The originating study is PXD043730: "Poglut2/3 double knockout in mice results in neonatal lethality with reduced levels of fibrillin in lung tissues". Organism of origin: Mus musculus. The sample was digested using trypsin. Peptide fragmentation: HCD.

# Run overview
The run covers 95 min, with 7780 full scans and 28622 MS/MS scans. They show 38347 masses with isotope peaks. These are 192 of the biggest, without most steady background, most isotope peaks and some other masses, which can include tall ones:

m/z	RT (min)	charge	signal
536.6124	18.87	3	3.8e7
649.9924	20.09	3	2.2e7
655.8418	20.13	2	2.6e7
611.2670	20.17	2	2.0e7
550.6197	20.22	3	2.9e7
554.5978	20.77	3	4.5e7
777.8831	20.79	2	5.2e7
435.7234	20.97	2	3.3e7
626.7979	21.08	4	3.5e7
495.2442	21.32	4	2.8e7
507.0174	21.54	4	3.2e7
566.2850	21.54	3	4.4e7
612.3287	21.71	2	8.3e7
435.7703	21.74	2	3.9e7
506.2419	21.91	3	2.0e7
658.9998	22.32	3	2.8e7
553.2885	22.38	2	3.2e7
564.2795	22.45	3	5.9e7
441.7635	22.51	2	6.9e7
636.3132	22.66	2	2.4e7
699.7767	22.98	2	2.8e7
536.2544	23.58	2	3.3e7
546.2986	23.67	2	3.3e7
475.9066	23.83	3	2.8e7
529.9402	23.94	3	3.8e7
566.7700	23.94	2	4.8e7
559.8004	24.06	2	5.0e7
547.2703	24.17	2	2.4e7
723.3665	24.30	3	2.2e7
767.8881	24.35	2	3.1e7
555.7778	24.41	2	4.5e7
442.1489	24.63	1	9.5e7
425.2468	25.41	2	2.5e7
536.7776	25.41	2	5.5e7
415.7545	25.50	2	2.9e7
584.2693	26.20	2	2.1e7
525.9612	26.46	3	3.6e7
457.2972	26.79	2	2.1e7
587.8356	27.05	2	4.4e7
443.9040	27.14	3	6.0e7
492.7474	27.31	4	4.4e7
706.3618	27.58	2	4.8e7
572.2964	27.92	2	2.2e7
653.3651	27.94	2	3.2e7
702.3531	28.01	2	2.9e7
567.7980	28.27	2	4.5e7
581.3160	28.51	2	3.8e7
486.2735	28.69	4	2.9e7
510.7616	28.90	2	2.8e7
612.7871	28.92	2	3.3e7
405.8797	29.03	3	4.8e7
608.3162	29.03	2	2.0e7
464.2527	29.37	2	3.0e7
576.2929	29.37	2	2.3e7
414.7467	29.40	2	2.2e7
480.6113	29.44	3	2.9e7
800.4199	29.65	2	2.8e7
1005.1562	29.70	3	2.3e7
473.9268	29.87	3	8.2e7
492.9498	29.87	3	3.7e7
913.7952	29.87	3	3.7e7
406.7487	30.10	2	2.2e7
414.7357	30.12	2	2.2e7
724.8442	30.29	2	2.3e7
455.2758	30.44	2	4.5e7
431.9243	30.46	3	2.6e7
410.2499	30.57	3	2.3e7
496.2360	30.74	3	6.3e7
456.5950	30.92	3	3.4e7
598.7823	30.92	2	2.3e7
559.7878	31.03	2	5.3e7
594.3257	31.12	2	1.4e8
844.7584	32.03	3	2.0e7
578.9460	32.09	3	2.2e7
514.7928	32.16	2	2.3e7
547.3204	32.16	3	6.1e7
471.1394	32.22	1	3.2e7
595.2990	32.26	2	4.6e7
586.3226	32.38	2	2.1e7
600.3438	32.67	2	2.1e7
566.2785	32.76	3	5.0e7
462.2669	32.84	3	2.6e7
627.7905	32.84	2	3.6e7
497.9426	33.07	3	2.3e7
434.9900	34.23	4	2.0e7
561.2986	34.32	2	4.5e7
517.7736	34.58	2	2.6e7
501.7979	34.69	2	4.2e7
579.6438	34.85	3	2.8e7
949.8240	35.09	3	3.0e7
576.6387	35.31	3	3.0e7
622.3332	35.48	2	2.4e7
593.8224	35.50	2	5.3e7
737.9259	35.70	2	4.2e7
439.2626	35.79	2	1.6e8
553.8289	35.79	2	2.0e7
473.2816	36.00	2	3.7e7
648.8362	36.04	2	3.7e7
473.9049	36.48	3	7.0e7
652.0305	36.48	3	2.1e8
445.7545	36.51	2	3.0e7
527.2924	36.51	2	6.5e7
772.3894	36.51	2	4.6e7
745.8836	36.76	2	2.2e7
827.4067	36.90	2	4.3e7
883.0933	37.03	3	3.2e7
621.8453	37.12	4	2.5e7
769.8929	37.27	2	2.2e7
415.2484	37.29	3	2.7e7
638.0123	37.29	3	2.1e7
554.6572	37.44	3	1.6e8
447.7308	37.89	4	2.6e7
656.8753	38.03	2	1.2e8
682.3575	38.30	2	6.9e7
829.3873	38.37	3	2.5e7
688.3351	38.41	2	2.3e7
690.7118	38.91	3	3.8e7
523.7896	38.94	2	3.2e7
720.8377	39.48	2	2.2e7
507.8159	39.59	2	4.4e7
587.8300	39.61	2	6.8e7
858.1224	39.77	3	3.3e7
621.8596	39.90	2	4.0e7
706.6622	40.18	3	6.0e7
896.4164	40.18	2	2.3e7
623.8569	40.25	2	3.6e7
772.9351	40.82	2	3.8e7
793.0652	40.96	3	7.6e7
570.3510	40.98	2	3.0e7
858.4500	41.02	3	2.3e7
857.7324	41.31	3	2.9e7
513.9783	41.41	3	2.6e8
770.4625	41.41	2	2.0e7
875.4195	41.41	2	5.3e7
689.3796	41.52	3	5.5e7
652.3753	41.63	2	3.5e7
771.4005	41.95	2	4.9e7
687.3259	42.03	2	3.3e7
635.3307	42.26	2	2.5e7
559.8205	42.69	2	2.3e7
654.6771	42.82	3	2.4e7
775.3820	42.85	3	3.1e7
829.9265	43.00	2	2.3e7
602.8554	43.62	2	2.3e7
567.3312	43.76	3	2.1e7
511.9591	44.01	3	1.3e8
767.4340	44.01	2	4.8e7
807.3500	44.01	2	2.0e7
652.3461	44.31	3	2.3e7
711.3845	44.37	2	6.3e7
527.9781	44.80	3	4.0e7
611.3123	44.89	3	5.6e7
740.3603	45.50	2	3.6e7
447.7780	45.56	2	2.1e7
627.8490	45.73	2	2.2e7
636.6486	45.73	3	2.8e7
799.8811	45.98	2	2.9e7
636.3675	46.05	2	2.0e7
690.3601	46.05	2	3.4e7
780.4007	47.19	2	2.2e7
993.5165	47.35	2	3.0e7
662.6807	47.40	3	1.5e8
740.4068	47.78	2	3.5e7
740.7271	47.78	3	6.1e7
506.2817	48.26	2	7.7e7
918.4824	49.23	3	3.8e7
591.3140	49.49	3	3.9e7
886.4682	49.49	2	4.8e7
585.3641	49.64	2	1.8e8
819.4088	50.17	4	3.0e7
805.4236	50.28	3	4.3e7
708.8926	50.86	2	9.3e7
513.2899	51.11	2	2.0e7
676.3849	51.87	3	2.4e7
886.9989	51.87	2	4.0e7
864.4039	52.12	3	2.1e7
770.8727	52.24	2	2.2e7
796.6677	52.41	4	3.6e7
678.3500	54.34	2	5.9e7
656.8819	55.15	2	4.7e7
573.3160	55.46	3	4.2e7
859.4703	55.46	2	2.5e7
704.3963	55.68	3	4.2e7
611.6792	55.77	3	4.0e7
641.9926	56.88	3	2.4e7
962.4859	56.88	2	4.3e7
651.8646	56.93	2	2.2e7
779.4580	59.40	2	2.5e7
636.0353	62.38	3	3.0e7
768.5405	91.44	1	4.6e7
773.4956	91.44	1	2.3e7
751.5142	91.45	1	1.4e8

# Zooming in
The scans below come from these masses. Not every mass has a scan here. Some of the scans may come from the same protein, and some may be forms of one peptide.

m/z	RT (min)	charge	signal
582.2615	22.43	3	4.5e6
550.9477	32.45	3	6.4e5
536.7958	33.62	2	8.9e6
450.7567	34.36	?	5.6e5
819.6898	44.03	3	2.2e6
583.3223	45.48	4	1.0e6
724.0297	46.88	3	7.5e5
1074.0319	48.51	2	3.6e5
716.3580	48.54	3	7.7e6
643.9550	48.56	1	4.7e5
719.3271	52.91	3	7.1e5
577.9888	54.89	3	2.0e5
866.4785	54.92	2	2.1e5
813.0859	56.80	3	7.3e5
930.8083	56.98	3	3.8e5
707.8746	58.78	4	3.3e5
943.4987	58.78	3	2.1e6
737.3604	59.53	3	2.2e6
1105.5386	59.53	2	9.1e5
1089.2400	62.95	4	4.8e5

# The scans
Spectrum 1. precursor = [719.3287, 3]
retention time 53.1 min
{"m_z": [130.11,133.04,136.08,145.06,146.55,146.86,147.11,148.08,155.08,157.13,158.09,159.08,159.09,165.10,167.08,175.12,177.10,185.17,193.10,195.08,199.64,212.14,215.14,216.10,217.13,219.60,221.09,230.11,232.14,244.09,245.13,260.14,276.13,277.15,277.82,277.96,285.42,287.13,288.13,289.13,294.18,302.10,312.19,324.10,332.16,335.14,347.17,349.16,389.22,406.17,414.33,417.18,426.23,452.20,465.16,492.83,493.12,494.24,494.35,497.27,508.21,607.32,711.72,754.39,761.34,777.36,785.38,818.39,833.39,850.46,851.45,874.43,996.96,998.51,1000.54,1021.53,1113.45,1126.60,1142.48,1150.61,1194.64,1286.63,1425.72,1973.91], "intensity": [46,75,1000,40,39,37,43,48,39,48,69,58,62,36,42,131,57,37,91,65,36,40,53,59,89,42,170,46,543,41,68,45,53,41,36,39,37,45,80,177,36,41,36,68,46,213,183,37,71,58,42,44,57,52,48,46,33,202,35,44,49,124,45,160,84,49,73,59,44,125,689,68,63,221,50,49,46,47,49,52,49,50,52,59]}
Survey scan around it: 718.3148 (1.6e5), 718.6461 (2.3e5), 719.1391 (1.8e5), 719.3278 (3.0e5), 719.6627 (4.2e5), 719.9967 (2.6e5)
Sequence: YGNADGEYC[Carbamidomethyl]KFPFLFN[Deamidated]GR (secure, 99%)
Assignments: 175.12 (y1), 232.14 (y2), 347.17 (y3), 494.24 (y4), 607.32 (y5), 754.39 (y6), 851.45 (y7), 426.23 (y7²⁺), 998.51 (y8), 1126.60 (y9), 1286.63 (y10), 818.39 (y13²⁺), 996.96 (y17²⁺), 221.09 (b2), 335.14 (b3), 406.17 (b4), 158.09 (y1-NH3), 193.10 (a2), 217.13 (internal FP-CO), 244.09 (internal ADG), 245.13 (internal FP), 289.13 (internal C[Carbamidomethyl]K), 302.10 (internal DGE), 324.10 (internal YC[Carbamidomethyl]), 452.20 (internal YC[Carbamidomethyl]K), 133.04 (C(cam) immonium), 136.08 (Y immonium)

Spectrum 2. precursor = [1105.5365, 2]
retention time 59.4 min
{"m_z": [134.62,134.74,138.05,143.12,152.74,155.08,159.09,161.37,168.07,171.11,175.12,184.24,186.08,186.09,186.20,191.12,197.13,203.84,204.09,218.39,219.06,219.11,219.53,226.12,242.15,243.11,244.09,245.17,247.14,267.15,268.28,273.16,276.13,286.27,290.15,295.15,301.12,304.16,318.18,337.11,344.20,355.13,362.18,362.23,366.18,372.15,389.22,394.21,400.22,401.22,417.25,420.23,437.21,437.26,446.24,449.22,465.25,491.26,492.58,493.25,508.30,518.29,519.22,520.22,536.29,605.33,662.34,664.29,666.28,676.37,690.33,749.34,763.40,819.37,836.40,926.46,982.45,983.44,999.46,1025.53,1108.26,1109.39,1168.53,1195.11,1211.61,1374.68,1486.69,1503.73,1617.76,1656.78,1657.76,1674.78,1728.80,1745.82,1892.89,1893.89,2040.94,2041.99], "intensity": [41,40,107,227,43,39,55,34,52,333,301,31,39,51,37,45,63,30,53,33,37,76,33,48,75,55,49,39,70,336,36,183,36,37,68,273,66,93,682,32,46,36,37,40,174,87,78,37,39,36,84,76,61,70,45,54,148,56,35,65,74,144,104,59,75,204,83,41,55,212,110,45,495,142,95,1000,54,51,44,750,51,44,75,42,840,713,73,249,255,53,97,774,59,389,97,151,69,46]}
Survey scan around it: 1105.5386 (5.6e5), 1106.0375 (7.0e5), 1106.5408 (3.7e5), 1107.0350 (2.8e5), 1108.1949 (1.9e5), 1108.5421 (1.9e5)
Sequence: AVFFAGNEYWVYSASTLER (secure, 99%)
Assignments: 175.12 (y1), 304.16 (y2), 417.25 (y3), 518.29 (y4), 605.33 (y5), 676.37 (y6), 763.40 (y7), 926.46 (y8), 1025.53 (y9), 1211.61 (y10), 1374.68 (y11), 1503.73 (y12), 1617.76 (y13), 1674.78 (y14), 1745.82 (y15), 1892.89 (y16), 171.11 (b2), 318.18 (b3), 465.25 (b4), 536.29 (b5), 836.40 (b8), 999.46 (b9), 400.22 (y3-NH3), 1486.69 (y12-NH3), 1656.78 (y14-H2O), 1657.76 (y14-NH3), 1728.80 (y15-NH3), 690.33 (b7-NH3), 819.37 (b8-NH3), 143.12 (a2), 508.30 (a5), 191.12 (internal FA-CO), 219.11 (internal FA), 243.11 (internal AGN), 244.09 (internal NE), 247.14 (internal VF), 267.15 (internal FF-CO), 276.13 (internal FAG), 295.15 (internal FF), 301.12 (internal GNE), 366.18 (internal FFA), 372.15 (internal AGNE), 394.21 (internal VFF), 449.22 (internal YWV), 159.09 (W immonium), 1893.89 (y16+i)

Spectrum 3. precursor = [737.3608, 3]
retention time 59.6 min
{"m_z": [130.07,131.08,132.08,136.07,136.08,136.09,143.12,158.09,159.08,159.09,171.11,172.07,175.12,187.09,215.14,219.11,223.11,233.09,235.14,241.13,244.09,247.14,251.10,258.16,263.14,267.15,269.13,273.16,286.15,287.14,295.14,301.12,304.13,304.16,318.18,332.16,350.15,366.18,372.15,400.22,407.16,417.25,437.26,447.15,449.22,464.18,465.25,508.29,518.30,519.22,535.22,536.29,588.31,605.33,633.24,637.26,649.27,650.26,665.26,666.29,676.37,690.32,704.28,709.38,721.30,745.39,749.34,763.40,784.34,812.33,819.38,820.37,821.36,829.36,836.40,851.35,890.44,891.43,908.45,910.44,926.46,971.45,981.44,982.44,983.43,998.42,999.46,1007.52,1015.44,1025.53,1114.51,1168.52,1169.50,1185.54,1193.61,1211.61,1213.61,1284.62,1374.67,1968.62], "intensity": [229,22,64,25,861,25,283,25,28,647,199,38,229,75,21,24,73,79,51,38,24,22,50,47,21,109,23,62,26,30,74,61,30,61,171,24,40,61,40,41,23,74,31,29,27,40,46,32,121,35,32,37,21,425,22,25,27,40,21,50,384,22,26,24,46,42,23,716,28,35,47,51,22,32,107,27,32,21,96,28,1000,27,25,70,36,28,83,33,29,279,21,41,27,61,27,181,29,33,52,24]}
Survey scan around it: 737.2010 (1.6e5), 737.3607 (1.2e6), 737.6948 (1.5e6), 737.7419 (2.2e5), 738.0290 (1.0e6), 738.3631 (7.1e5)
Same neutral mass as scan 2, in a different charge state and at about the same time. Recurring here: that scan's y4, y5, y6, y7, y8, y9, y10 and y11.
Sequence: AVFFAGNEYWVYSASTLER (secure, 99%)
Assignments: 175.12 (y1), 304.16 (y2), 417.25 (y3), 518.30 (y4), 605.33 (y5), 676.37 (y6), 763.40 (y7), 926.46 (y8), 1025.53 (y9), 1211.61 (y10), 1374.67 (y11), 171.11 (b2), 318.18 (b3), 465.25 (b4), 536.29 (b5), 836.40 (b8), 999.46 (b9), 1185.54 (b10), 1284.62 (b11), 158.09 (y1-NH3), 286.15 (y2-H2O), 287.14 (y2-NH3), 400.22 (y3-NH3), 588.31 (y5-NH3), 745.39 (y7-H2O), 908.45 (y8-H2O), 1007.52 (y9-H2O), 1193.61 (y10-H2O), 690.32 (b7-NH3), 981.44 (b9-H2O), 982.44 (b9-NH3), 1168.52 (b10-NH3), 143.12 (a2), 508.29 (a5), 172.07 (internal GN), 215.14 (internal TL), 219.11 (internal FA), 223.11 (internal YS-CO), 233.09 (internal YS-H2O), 235.14 (internal VY-CO), 244.09 (internal NE), 247.14 (internal VF), 251.10 (internal YS), 263.14 (internal VY), 267.15 (internal FF-CO), 295.14 (internal FF), 301.12 (internal GNE), 350.15 (internal YW), 366.18 (internal FFA), 372.15 (internal AGNE), 407.16 (internal NEY), 449.22 (internal YWV), 464.18 (internal GNEY), 136.08 (Y immonium), 159.09 (W immonium)

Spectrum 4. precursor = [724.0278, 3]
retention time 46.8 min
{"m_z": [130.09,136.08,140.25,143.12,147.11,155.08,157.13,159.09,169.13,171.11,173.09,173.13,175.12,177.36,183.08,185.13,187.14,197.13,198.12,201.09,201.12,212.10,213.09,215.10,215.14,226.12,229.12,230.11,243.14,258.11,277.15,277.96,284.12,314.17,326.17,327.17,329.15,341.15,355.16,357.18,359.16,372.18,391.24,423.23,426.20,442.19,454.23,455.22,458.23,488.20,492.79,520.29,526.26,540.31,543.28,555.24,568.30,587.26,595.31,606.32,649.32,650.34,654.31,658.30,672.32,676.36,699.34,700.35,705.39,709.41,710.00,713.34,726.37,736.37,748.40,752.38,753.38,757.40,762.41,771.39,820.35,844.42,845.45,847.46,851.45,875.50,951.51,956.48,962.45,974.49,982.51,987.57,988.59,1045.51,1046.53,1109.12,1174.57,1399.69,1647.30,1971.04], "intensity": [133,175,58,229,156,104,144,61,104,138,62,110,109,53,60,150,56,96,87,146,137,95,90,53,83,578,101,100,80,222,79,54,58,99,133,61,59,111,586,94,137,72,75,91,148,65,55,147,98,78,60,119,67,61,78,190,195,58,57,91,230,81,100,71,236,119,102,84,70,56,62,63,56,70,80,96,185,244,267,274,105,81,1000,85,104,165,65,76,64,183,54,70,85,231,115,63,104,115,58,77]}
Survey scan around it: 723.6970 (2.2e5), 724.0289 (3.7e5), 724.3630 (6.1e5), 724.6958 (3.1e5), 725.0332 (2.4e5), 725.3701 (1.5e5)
Sequence: LAETQEVPQEAEPVEELMK (secure, 99%)
Assignments: 147.11 (y1), 391.24 (y3), 520.29 (y4), 649.32 (y5), 748.40 (y6), 845.45 (y7), 423.23 (y7²⁺), 974.49 (y8), 1045.51 (y9), 1174.57 (y10), 1399.69 (y12), 700.35 (y12²⁺), 185.13 (b2), 314.17 (b3), 543.28 (b5), 672.32 (b6), 771.39 (b7), 130.09 (y1-NH3), 956.48 (y8-H2O), 526.26 (b5-NH3), 654.31 (b6-H2O), 753.38 (b7-H2O), 157.13 (a2), 326.17 (internal EVP), 329.15 (internal QEA), 341.15 (internal ETQ-H2O), 355.16 (internal PQE), 357.18 (internal QEV), 359.16 (internal ETQ), 372.18 (internal EEL), 426.20 (internal PQEA), 454.23 (internal QEVP), 455.22 (internal EPVE), 458.23 (internal TQEV), 488.20 (internal ETQE), 555.24 (internal PQEAE), 568.30 (internal PVEEL), 699.34 (internal PVEELM)

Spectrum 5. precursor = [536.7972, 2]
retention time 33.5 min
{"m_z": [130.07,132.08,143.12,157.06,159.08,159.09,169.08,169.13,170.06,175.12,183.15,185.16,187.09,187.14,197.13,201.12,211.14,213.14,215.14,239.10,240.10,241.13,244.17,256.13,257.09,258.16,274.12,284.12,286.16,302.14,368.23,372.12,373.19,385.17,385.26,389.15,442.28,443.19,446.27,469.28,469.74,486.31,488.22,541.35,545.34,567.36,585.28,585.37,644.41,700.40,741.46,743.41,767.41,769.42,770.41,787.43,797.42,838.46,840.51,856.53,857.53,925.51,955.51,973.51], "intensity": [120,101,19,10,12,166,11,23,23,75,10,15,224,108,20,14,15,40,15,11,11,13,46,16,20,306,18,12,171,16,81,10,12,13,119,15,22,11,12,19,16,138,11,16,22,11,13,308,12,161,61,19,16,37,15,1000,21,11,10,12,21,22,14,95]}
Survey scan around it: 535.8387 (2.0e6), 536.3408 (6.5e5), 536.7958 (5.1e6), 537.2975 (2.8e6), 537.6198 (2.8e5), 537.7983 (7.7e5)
Sequence: VWSDVTPLR (secure, 99%)
Assignments: 175.12 (y1), 385.26 (y3), 486.31 (y4), 585.37 (y5), 700.40 (y6), 787.43 (y7), 973.51 (y8), 286.16 (b2), 373.19 (b3), 488.22 (b4), 368.23 (y3-NH3), 469.28 (y4-NH3), 567.36 (y5-H2O), 769.42 (y7-H2O), 770.41 (y7-NH3), 955.51 (y8-H2O), 258.16 (a2), 183.15 (internal PL-CO), 201.12 (internal VT), 211.14 (internal PL), 274.12 (internal WS), 284.12 (internal SDV-H2O), 302.14 (internal SDV), 389.15 (internal WSD), 159.09 (W immonium)

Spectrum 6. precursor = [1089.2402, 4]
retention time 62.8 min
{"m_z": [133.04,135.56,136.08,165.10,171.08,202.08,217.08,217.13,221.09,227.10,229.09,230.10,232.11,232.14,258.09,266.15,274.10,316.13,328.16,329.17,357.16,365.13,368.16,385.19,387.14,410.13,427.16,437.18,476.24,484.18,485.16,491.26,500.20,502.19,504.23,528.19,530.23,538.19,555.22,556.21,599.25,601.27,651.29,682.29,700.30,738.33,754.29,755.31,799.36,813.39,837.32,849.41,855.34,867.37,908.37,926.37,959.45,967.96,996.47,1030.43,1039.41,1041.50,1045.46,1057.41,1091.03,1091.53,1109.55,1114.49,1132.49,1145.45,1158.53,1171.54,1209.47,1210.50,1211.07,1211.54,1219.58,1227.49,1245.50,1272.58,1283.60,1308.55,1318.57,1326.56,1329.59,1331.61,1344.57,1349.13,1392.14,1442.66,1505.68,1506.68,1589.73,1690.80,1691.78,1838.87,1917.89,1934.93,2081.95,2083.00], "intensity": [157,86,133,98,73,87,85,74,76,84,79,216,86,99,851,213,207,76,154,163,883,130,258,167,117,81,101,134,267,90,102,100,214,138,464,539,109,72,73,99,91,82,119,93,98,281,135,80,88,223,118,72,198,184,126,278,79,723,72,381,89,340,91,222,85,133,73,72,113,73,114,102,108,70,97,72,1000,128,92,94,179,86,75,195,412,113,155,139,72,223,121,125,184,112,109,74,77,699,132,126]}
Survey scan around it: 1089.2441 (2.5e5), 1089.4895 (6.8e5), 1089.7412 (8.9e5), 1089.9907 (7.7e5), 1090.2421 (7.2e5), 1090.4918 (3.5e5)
Sequence: YGFC[Carbamidomethyl]PETAMSTVGGNSEGAPC[Carbamidomethyl]VFPFTFLGNKYESC[Carbamidomethyl]TSAGR (secure, 99%)
Assignments: 232.14 (y2), 491.26 (y5), 651.29 (y6), 738.33 (y7), 867.37 (y8), 1030.43 (y9), 1158.53 (y10), 1272.58 (y11), 1329.59 (y12), 1442.66 (y13), 1589.73 (y14), 1690.80 (y15), 1934.93 (y17), 967.96 (y17²⁺), 2081.95 (y18), 1041.50 (y18²⁺), 1091.03 (y19²⁺), 1219.58 (y21²⁺), 813.39 (y21³⁺), 1283.60 (y23²⁺), 1505.68 (y28²⁺), 221.09 (b2), 368.16 (b3), 528.19 (b4), 754.29 (b6), 855.34 (b7), 926.37 (b8), 1057.41 (b9), 1245.50 (b11), 1344.57 (b12), 1917.89 (y17-NH3), 959.45 (y17-NH3²⁺), 1211.07 (y21-NH3²⁺), 837.32 (b7-H2O), 908.37 (b8-H2O), 1039.41 (b9-H2O), 1227.49 (b11-H2O), 1326.56 (b12-H2O), 500.20 (a4), 202.08 (internal NS), 217.08 (internal SE), 227.10 (internal PE), 229.09 (internal GGN), 230.10 (internal C[Carbamidomethyl]P-CO), 258.09 (internal C[Carbamidomethyl]P), 274.10 (internal SEG), 316.13 (internal GGNS), 357.16 (internal PC[Carbamidomethyl]V), 365.13 (internal GFC[Carbamidomethyl]), 387.14 (internal C[Carbamidomethyl]PE), 504.23 (internal PC[Carbamidomethyl]VF), 530.23 (internal PETAM), 133.04 (C(cam) immonium), 136.08 (Y immonium), 1091.53 (y19²⁺+i)

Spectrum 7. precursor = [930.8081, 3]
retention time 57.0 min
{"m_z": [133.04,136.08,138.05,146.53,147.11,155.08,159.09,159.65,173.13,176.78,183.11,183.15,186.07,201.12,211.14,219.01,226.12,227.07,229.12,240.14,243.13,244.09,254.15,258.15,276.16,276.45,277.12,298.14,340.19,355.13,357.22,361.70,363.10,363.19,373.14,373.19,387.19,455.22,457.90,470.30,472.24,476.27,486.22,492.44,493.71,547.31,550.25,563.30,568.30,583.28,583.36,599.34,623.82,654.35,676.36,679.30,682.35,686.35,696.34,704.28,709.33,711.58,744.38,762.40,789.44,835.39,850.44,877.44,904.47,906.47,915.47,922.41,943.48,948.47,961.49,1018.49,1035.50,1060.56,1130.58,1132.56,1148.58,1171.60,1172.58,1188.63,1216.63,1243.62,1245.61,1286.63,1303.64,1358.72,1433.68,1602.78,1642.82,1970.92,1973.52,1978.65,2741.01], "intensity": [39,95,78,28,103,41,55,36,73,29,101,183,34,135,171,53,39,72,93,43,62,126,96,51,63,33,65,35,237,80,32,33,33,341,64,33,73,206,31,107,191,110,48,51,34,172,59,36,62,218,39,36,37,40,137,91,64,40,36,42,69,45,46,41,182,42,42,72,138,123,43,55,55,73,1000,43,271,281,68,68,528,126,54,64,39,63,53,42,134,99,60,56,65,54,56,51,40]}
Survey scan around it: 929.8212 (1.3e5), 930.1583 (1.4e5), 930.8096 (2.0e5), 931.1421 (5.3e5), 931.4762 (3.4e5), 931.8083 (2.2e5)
Sequence: LSADYEKVELPLEDQVGDLEALSEK (secure, 99%)
Assignments: 147.11 (y1), 276.16 (y2), 363.19 (y3), 476.27 (y4), 547.31 (y5), 676.36 (y6), 789.44 (y7), 904.47 (y8), 961.49 (y9), 1060.56 (y10), 1188.63 (y11), 1303.64 (y12), 1642.82 (y15), 201.12 (b2), 387.19 (b4), 550.25 (b5), 679.30 (b6), 906.47 (b8), 1035.50 (b9), 1148.58 (b10), 1245.61 (b11), 1358.72 (b12), 744.38 (b13²⁺), 1602.78 (b14), 915.47 (b16²⁺), 258.15 (y2-H2O), 943.48 (y9-H2O), 472.24 (y9-H2O²⁺), 1171.60 (y11-NH3), 1286.63 (y12-NH3), 183.11 (b2-H2O), 254.15 (b3-H2O), 1018.49 (b9-NH3), 1130.58 (b10-H2O), 173.13 (a2), 183.15 (internal LP-CO), 211.14 (internal LP), 229.12 (internal VE), 243.13 (internal EL), 244.09 (internal DQ), 340.19 (internal ELP), 355.13 (internal EDQ-H2O), 357.22 (internal EKV), 373.14 (internal EDQ), 455.22 (internal PLED), 470.30 (internal KVEL), 486.22 (internal LEDQ), 583.28 (internal PLEDQ), 136.08 (Y immonium)

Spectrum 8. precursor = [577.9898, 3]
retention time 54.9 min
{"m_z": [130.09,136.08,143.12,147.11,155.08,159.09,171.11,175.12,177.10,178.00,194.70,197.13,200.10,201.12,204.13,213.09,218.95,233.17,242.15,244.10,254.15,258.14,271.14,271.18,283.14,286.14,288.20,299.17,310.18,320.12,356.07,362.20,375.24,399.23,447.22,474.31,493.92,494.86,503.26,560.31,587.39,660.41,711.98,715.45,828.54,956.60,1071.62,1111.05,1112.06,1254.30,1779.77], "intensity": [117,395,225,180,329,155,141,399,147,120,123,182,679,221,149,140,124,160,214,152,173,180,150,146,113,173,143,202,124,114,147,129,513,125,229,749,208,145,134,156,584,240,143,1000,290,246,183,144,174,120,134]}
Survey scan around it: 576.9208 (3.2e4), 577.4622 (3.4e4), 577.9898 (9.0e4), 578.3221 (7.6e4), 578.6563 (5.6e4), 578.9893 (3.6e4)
Sequence: GAAVASGFDGAIQLVSLR (secure, 99%)
Assignments: 175.12 (y1), 288.20 (y2), 375.24 (y3), 474.31 (y4), 587.39 (y5), 715.45 (y6), 828.54 (y7), 956.60 (y9), 1071.62 (y10), 200.10 (b3), 299.17 (b4), 271.18 (y2-NH3), 143.12 (internal AV-CO), 171.11 (internal AV), 201.12 (internal SL), 242.15 (internal IQ), 244.10 (internal DGA), 258.14 (internal VAS), 320.12 (internal GFD)

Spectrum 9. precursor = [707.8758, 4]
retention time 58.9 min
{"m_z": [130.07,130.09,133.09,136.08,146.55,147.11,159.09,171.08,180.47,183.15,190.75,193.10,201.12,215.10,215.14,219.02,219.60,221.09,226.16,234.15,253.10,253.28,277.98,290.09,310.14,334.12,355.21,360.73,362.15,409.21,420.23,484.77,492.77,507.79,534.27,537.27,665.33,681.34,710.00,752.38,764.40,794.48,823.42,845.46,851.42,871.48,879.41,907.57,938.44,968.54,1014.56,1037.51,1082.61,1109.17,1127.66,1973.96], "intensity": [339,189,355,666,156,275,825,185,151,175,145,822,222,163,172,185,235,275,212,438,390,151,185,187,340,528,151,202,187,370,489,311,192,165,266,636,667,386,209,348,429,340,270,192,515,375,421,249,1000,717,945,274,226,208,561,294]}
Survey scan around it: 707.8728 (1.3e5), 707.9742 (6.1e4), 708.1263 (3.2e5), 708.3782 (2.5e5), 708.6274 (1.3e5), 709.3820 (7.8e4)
Sequence: GYPKPLTSLGLPPDVQQVDAAFNWSK (probable, 90%)
Assignments: 147.11 (y1), 234.15 (y2), 420.23 (y3), 534.27 (y4), 681.34 (y5), 752.38 (y6), 823.42 (y7), 938.44 (y8), 1037.51 (y9), 851.42 (y15²⁺), 221.09 (b2), 1014.56 (b10), 507.79 (b10²⁺), 1127.66 (b11), 130.09 (y1-NH3), 193.10 (a2), 201.12 (internal SL), 215.14 (internal LT), 226.16 (internal PK), 310.14 (internal PPD), 409.21 (internal PPDV), 537.27 (internal PPDVQ), 665.33 (internal PPDVQQ), 136.08 (Y immonium), 159.09 (W immonium)

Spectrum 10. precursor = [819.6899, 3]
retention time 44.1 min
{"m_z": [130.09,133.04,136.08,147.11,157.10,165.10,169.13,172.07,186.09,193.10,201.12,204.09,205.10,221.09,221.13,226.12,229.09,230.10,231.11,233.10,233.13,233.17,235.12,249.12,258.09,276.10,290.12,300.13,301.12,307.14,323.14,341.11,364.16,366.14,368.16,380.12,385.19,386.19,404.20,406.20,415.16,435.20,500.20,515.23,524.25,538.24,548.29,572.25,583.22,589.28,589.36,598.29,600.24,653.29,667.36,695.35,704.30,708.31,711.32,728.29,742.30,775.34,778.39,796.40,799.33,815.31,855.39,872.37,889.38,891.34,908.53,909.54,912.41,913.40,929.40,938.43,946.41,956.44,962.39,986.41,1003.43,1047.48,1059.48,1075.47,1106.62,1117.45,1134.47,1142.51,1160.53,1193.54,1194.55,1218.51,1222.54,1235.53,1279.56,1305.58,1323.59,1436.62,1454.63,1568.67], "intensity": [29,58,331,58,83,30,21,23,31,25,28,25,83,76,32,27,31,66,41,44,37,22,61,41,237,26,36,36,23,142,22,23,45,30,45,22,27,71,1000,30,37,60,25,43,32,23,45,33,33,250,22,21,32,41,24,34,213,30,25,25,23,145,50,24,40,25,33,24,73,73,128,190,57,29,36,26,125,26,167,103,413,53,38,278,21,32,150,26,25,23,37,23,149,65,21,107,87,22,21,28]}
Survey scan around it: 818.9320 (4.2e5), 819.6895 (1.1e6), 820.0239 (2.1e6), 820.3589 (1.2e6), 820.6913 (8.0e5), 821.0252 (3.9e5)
Sequence: YGFC[Carbamidomethyl]PHEALFTMGGNADGQPC[Carbamidomethyl]K (secure, 99%)
Assignments: 147.11 (y1), 307.14 (y2), 404.20 (y3), 589.28 (y5), 704.30 (y6), 775.34 (y7), 889.38 (y8), 946.41 (y9), 1003.43 (y10), 1134.47 (y11), 1235.53 (y12), 221.09 (b2), 368.16 (b3), 891.34 (b7), 962.39 (b8), 1075.47 (b9), 538.24 (b9²⁺), 1222.54 (b10), 1323.59 (b11), 1454.63 (b12), 1568.67 (b14), 130.09 (y1-NH3), 290.12 (y2-NH3), 386.19 (y3-H2O), 515.23 (y4-NH3), 572.25 (y5-NH3), 872.37 (y8-NH3), 986.41 (y10-NH3), 1117.45 (y11-NH3), 956.44 (y18-H2O²⁺), 1305.58 (b11-H2O), 653.29 (b11-H2O²⁺), 1436.62 (b12-H2O), 193.10 (a2), 1047.48 (a9), 1194.55 (a10), 172.07 (internal GN), 186.09 (internal NA), 205.10 (internal TM-CO), 221.13 (internal FT-CO), 226.12 (internal QP), 229.09 (internal GGN), 230.10 (internal C[Carbamidomethyl]P-CO), 231.11 (internal FT-H2O), 233.10 (internal TM), 235.12 (internal PH), 249.12 (internal FT), 258.09 (internal C[Carbamidomethyl]P), 300.13 (internal GGNA), 301.12 (internal NAD), 364.16 (internal PHE), 435.20 (internal PHEA), 548.29 (internal PHEAL), 695.35 (internal PHEALF), 133.04 (C(cam) immonium), 136.08 (Y immonium)

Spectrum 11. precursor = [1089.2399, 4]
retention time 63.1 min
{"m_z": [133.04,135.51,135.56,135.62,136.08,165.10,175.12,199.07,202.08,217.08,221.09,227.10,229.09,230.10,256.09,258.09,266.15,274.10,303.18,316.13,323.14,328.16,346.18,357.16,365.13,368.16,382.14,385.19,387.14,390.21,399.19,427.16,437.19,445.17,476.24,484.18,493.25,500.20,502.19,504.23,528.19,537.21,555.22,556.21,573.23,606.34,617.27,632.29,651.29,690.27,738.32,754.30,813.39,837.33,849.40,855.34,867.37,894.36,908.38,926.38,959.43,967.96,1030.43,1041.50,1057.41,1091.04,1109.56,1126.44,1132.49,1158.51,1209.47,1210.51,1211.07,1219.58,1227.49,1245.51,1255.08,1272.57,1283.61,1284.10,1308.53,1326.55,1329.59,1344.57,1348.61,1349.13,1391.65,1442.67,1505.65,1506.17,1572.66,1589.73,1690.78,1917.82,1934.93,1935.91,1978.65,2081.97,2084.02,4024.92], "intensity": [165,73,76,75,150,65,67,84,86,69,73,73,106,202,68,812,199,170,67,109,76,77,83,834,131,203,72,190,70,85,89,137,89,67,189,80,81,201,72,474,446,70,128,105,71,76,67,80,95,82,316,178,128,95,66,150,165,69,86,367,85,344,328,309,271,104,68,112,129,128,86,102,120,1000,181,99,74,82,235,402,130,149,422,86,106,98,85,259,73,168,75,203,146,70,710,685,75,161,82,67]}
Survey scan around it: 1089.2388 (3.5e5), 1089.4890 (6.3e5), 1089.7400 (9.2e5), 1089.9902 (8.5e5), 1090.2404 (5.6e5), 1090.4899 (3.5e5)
Same precursor as scan 6 and at about the same time. The peaks in common include scan 6's y17²⁺, y18, y18²⁺, y19²⁺, y21²⁺, y21³⁺, y23²⁺ and y28²⁺.
Sequence: YGFC[Carbamidomethyl]PETAMSTVGGNSEGAPC[Carbamidomethyl]VFPFTFLGNKYESC[Carbamidomethyl]TSAGR (secure, 99%)
Assignments: 175.12 (y1), 303.18 (y3), 390.21 (y4), 651.29 (y6), 738.32 (y7), 867.37 (y8), 1030.43 (y9), 1158.51 (y10), 1272.57 (y11), 1329.59 (y12), 1442.67 (y13), 1589.73 (y14), 1690.78 (y15), 1934.93 (y17), 967.96 (y17²⁺), 2081.97 (y18), 1041.50 (y18²⁺), 1091.04 (y19²⁺), 1219.58 (y21²⁺), 813.39 (y21³⁺), 1255.08 (y22²⁺), 1283.61 (y23²⁺), 1391.65 (y25²⁺), 1505.65 (y28²⁺), 221.09 (b2), 368.16 (b3), 528.19 (b4), 754.30 (b6), 855.34 (b7), 926.38 (b8), 1057.41 (b9), 1245.51 (b11), 1344.57 (b12), 1572.66 (b15), 959.43 (y17-NH3²⁺), 1211.07 (y21-NH3²⁺), 837.33 (b7-H2O), 908.38 (b8-H2O), 1126.44 (b10-H2O), 1227.49 (b11-H2O), 1326.55 (b12-H2O), 500.20 (a4), 199.07 (internal SE-H2O), 202.08 (internal NS), 217.08 (internal SE), 227.10 (internal PE), 229.09 (internal GGN), 230.10 (internal C[Carbamidomethyl]P-CO), 256.09 (internal SEG-H2O), 258.09 (internal C[Carbamidomethyl]P), 274.10 (internal SEG), 316.13 (internal GGNS), 346.18 (internal PFT), 357.16 (internal PC[Carbamidomethyl]V), 365.13 (internal GFC[Carbamidomethyl]), 387.14 (internal C[Carbamidomethyl]PE), 399.19 (internal PETA), 493.25 (internal FPFT), 504.23 (internal PC[Carbamidomethyl]VF), 617.27 (internal PETAMS), 133.04 (C(cam) immonium), 136.08 (Y immonium), 1284.10 (y23²⁺+i), 1506.17 (y28²⁺+i)

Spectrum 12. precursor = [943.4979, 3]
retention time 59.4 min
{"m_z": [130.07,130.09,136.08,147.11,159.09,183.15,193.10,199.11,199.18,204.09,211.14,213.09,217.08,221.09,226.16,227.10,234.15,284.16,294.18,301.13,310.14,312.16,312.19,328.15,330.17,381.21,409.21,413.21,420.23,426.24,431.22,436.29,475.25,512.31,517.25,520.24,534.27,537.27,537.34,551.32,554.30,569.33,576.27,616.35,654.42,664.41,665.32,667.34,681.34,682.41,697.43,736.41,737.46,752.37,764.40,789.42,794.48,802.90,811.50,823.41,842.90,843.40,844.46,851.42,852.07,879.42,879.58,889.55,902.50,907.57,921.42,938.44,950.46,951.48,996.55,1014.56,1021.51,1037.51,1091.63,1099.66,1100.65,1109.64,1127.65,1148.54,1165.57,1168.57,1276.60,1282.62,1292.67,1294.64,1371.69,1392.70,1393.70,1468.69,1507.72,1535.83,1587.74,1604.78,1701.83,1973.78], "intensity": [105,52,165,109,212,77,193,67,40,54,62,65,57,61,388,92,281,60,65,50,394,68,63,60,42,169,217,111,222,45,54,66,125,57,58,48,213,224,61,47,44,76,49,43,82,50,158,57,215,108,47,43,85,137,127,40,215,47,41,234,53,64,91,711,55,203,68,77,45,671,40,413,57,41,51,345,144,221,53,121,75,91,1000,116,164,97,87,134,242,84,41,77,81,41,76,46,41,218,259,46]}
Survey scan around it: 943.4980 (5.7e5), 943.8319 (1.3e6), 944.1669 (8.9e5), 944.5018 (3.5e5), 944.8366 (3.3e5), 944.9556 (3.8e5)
The same neutral mass as scan 9, at another charge. Recurring here: scan 9's y3, y4, y5, y6, y7, y8, y9 and y15²⁺.
Sequence: GYPKPLTSLGLPPDVQQVDAAFNWSK (secure, 99%)
Assignments: 147.11 (y1), 234.15 (y2), 420.23 (y3), 534.27 (y4), 681.34 (y5), 752.37 (y6), 823.41 (y7), 938.44 (y8), 1037.51 (y9), 1165.57 (y10), 1392.70 (y12), 1507.72 (y13), 1604.78 (y14), 802.90 (y14²⁺), 1701.83 (y15), 851.42 (y15²⁺), 221.09 (b2), 844.46 (b8), 1014.56 (b10), 1127.65 (b11), 130.09 (y1-NH3), 517.25 (y4-NH3), 921.42 (y8-NH3), 1148.54 (y10-NH3), 1276.60 (y11-NH3), 1587.74 (y14-NH3), 842.90 (y15-NH3²⁺), 996.55 (b10-H2O), 1109.64 (b11-H2O), 193.10 (a2), 1099.66 (a11), 183.15 (internal PL-CO), 211.14 (internal PL), 213.09 (internal PD), 226.16 (internal PK), 294.18 (internal PLT-H2O), 301.13 (internal NW), 310.14 (internal PPD), 312.16 (internal PDV), 312.19 (internal PLT), 409.21 (internal PPDV), 436.29 (internal PKPL), 512.31 (internal PLTSL), 537.27 (internal PPDVQ), 537.34 (internal PKPLT), 569.33 (internal PLTSLG), 665.32 (internal PPDVQQ), 667.34 (internal PDVQQV), 136.08 (Y immonium), 159.09 (W immonium), 843.40 (y15-NH3²⁺+i), 1393.70 (y12+i)

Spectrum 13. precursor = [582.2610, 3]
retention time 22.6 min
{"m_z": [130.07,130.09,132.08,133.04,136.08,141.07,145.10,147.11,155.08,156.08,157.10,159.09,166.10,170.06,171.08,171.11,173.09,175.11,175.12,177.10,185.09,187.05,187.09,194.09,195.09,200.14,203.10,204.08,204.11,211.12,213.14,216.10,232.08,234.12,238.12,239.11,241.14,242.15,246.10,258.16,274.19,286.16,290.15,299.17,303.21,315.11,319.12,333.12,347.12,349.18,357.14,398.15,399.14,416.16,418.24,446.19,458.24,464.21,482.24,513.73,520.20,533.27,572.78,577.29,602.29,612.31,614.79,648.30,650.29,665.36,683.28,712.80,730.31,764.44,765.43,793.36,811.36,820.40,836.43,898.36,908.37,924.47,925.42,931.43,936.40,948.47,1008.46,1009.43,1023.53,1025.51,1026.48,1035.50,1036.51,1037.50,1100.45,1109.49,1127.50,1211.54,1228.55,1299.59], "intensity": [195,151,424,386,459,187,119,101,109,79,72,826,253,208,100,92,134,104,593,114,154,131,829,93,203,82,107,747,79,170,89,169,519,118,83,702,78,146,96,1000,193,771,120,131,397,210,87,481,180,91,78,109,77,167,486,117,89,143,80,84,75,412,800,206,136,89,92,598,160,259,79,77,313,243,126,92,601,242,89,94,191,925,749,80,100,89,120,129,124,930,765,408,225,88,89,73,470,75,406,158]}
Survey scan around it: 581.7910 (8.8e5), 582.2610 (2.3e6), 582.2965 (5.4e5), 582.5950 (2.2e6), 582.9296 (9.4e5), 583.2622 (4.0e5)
Sequence: VWC[Carbamidomethyl]ATTTNYDDDRK (secure, 99%)
Assignments: 147.11 (y1), 303.21 (y2), 418.24 (y3), 533.27 (y4), 648.30 (y5), 811.36 (y6), 513.73 (y8²⁺), 1127.50 (y9), 1228.55 (y10), 614.79 (y10²⁺), 1299.59 (y11), 650.29 (y11²⁺), 730.31 (y12²⁺), 286.16 (b2), 446.19 (b3), 130.09 (y1-NH3), 793.36 (y6-H2O), 908.37 (y7-NH3), 1009.43 (y8-NH3), 1109.49 (y9-H2O), 258.16 (a2), 315.11 (internal C[Carbamidomethyl]AT-H2O), 333.12 (internal C[Carbamidomethyl]AT), 133.04 (C(cam) immonium), 136.08 (Y immonium), 159.09 (W immonium)
Apparently also in the isolation window: HTC[Carbamidomethyl]VTFLER, 2+, precursor 581.79. Ions: 175.12 (y1), 239.11 (b2), 665.36 (y5), 764.44 (y6), 924.47 (y7), 1025.51 (y8)

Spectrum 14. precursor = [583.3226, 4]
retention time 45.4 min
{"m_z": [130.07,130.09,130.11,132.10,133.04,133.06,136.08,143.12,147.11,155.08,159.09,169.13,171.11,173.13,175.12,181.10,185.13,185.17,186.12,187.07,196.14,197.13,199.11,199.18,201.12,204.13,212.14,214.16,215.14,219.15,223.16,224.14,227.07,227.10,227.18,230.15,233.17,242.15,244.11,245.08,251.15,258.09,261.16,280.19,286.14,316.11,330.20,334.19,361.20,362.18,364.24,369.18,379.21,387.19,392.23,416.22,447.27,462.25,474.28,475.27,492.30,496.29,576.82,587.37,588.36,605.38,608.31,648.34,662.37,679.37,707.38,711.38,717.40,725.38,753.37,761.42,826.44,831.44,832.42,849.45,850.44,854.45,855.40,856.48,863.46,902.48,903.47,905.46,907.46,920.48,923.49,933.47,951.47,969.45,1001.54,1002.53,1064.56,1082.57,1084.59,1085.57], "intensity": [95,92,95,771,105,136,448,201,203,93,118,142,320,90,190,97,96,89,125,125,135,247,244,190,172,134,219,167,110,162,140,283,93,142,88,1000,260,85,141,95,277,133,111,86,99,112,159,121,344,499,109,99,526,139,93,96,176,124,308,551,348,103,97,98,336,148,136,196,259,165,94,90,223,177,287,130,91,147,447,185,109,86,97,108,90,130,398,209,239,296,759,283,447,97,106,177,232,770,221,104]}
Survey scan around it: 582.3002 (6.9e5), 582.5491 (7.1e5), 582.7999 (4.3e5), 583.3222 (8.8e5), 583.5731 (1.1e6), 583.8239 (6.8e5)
Sequence: QLHLLEDAVTKPELRPC[Carbamidomethyl]PTL (secure, 99%)
Assignments: 132.10 (y1), 330.20 (y3), 856.48 (y7), 1082.57 (y9), 242.15 (b2), 379.21 (b3), 492.30 (b4), 605.38 (b5), 849.45 (b7), 920.48 (b8), 215.14 (y2-H2O), 725.38 (y6-H2O), 1064.56 (y9-H2O), 854.45 (y15-H2O²⁺), 224.14 (b2-H2O), 361.20 (b3-H2O), 362.18 (b3-NH3), 474.28 (b4-H2O), 475.27 (b4-NH3), 587.37 (b5-H2O), 588.36 (b5-NH3), 717.40 (b6-NH3), 831.44 (b7-H2O), 832.42 (b7-NH3), 416.22 (b7-H2O²⁺), 902.48 (b8-H2O), 903.47 (b8-NH3), 1001.54 (b9-H2O), 1002.53 (b9-NH3), 214.16 (a2), 143.12 (internal AV-CO), 171.11 (internal AV), 173.13 (internal VT-CO), 181.10 (internal PT-H2O), 187.07 (internal DA), 199.11 (internal PT), 199.18 (internal LL-CO), 201.12 (internal VT), 212.14 (internal TK-H2O), 223.16 (internal LH-CO), 227.07 (internal ED-H2O), 227.10 (internal PE), 227.18 (internal LL), 230.15 (internal TK), 245.08 (internal ED), 251.15 (internal LH), 258.09 (internal PC[Carbamidomethyl]), 286.14 (internal DAV), 316.11 (internal EDA), 364.24 (internal LHL), 387.19 (internal DAVT), 753.37 (internal PELRPC[Carbamidomethyl]), 133.04 (C(cam) immonium)

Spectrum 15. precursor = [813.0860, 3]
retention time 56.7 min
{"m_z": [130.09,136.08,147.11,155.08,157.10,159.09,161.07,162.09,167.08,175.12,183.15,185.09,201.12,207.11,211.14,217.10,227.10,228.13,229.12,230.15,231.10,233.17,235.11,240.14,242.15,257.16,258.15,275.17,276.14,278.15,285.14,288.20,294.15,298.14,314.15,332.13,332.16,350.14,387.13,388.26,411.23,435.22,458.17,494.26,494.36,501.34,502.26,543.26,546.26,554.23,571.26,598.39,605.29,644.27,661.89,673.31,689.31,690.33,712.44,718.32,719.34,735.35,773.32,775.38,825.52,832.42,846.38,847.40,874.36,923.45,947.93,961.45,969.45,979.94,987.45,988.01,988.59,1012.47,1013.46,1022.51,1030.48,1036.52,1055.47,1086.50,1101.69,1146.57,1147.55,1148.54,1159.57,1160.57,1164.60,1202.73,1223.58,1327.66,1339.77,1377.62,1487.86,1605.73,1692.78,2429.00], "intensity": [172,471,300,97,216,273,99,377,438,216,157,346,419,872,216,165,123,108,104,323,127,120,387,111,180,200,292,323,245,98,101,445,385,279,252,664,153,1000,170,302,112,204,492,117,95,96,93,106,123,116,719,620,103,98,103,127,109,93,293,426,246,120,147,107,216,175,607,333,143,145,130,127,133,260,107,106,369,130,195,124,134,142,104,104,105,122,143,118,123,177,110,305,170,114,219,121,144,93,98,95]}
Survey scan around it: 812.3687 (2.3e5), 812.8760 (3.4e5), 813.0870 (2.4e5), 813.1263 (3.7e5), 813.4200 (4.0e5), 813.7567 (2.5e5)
Sequence: FSDLTEEEFHTIYLNPLLQK (secure, 99%)
Assignments: 147.11 (y1), 275.17 (y2), 388.26 (y3), 501.34 (y4), 598.39 (y5), 712.44 (y6), 825.52 (y7), 988.59 (y8), 1101.69 (y9), 1202.73 (y10), 1339.77 (y11), 988.01 (y16²⁺), 235.11 (b2), 350.14 (b3), 130.09 (y1-NH3), 257.16 (y2-H2O), 258.15 (y2-NH3), 217.10 (b2-H2O), 332.13 (b3-H2O), 546.26 (b5-H2O), 207.11 (a2), 136.08 (Y immonium)

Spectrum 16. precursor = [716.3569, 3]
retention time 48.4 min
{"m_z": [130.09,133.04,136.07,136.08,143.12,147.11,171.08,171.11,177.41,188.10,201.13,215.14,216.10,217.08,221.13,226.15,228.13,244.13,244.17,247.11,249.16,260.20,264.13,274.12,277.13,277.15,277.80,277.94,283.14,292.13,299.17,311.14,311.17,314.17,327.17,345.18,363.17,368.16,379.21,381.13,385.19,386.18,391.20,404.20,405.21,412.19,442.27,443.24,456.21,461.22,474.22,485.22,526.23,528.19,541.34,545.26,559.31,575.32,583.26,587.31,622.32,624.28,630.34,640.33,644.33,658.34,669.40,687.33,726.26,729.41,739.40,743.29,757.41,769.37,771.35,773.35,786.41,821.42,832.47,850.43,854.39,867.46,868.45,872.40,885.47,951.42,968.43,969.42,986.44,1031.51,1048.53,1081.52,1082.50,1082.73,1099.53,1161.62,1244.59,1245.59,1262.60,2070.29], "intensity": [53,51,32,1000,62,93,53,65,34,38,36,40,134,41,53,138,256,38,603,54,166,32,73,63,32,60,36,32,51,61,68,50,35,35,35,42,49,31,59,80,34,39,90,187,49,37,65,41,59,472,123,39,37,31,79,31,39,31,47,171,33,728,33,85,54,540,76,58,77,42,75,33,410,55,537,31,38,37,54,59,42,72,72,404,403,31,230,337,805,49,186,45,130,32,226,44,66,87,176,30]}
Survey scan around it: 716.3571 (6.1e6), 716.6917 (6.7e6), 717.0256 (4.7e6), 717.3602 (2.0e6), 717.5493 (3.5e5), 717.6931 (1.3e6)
Sequence: TDKELAVQYLNTFYGC[Carbamidomethyl]PK (secure, 99%)
Assignments: 147.11 (y1), 244.17 (y2), 404.20 (y3), 461.22 (y4), 624.28 (y5), 771.35 (y6), 386.18 (y6²⁺), 872.40 (y7), 986.44 (y8), 1099.53 (y9), 1262.60 (y10), 644.33 (y16³⁺), 217.08 (b2), 345.18 (b3), 474.22 (b4), 587.31 (b5), 658.34 (b6), 757.41 (b7), 379.21 (b7²⁺), 885.47 (b8), 443.24 (b8²⁺), 1048.53 (b9), 1161.62 (b10), 130.09 (y1-NH3), 226.15 (y2-H2O), 854.39 (y7-H2O), 968.43 (y8-H2O), 969.42 (y8-NH3), 1081.52 (y9-H2O), 1082.50 (y9-NH3), 1244.59 (y10-H2O), 327.17 (b3-H2O), 456.21 (b4-H2O), 640.33 (b6-H2O), 739.40 (b7-H2O), 867.46 (b8-H2O), 868.45 (b8-NH3), 1031.51 (b9-NH3), 559.31 (a5), 729.41 (a7), 143.12 (internal AV-CO), 171.11 (internal AV), 188.10 (internal NT-CO), 216.10 (internal NT), 228.13 (internal VQ), 244.13 (internal DK), 249.16 (internal YL-CO), 264.13 (internal QY-CO), 277.15 (internal YL), 283.14 (internal FY-CO), 292.13 (internal QY), 299.17 (internal AVQ), 311.14 (internal FY), 314.17 (internal ELA), 363.17 (internal NTF), 368.16 (internal FYG), 381.13 (internal YGC[Carbamidomethyl]), 391.20 (internal VQY), 405.21 (internal QYL), 412.19 (internal TFY), 442.27 (internal KELA), 526.23 (internal NTFY), 528.19 (internal FYGC[Carbamidomethyl]), 133.04 (C(cam) immonium), 136.08 (Y immonium), 1245.59 (y10-H2O+i)

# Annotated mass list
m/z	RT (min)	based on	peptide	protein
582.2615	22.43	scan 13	VWC[Carbamidomethyl]ATTTNYDDDRK	Mmp2
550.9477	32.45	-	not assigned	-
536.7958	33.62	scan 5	VWSDVTPLR	Mmp2 (or a close relative)
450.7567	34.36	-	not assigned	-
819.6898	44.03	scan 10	YGFC[Carbamidomethyl]PHEALFTMGGNADGQPC[Carbamidomethyl]K	Mmp2
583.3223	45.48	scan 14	QLHLLEDAVTKPELRPC[Carbamidomethyl]PTL	Agrn
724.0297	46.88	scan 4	LAETQEVPQEAEPVEELMK	Akap12
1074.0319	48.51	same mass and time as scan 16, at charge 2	TDKELAVQYLNTFYGC[Carbamidomethyl]PK	Mmp2
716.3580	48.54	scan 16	TDKELAVQYLNTFYGC[Carbamidomethyl]PK	Mmp2
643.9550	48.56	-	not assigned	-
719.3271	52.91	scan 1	YGNADGEYC[Carbamidomethyl]KFPFLFN[Deamidated]GR	Mmp2
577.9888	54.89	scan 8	GAAVASGFDGAIQLVSLR	Agrn
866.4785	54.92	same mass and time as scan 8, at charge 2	GAAVASGFDGAIQLVSLR	Agrn
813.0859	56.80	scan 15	FSDLTEEEFHTIYLNPLLQK	Ctsf
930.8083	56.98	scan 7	LSADYEKVELPLEDQVGDLEALSEK	Akap12
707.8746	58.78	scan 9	GYPKPLTSLGLPPDVQQVDAAFNWSK	Mmp2
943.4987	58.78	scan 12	GYPKPLTSLGLPPDVQQVDAAFNWSK	Mmp2
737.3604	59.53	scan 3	AVFFAGNEYWVYSASTLER	Mmp2
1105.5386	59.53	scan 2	AVFFAGNEYWVYSASTLER	Mmp2
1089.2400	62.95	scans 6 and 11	YGFC[Carbamidomethyl]PETAMSTVGGNSEGAPC[Carbamidomethyl]VFPFTFLGNKYESC[Carbamidomethyl]TSAGR	Mmp2

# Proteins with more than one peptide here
- Scans 1, 2, 3, 5, 6, 9, 10, 11, 12, 13 and 16: 8 peptides of 72 kDa type IV collagenase (Mmp2, P33434). These scans cover residues 45-62, 150-158, 225-242, 271-292, 329-368, 373-386 and 534-578 of its 662 residues. 1 of the peptides could also come from a close relative.
- Scans 4 and 7: 2 peptides of A-kinase anchor protein 12 (Akap12, Q9WTQ5). These scans cover residues 349-373 and 431-449 of its 1684 residues.
- Scans 8 and 14: 2 peptides of Agrin (Agrn, A2ASQ1). These scans cover residues 1663-1680 and 1931-1950 of its 1950 residues.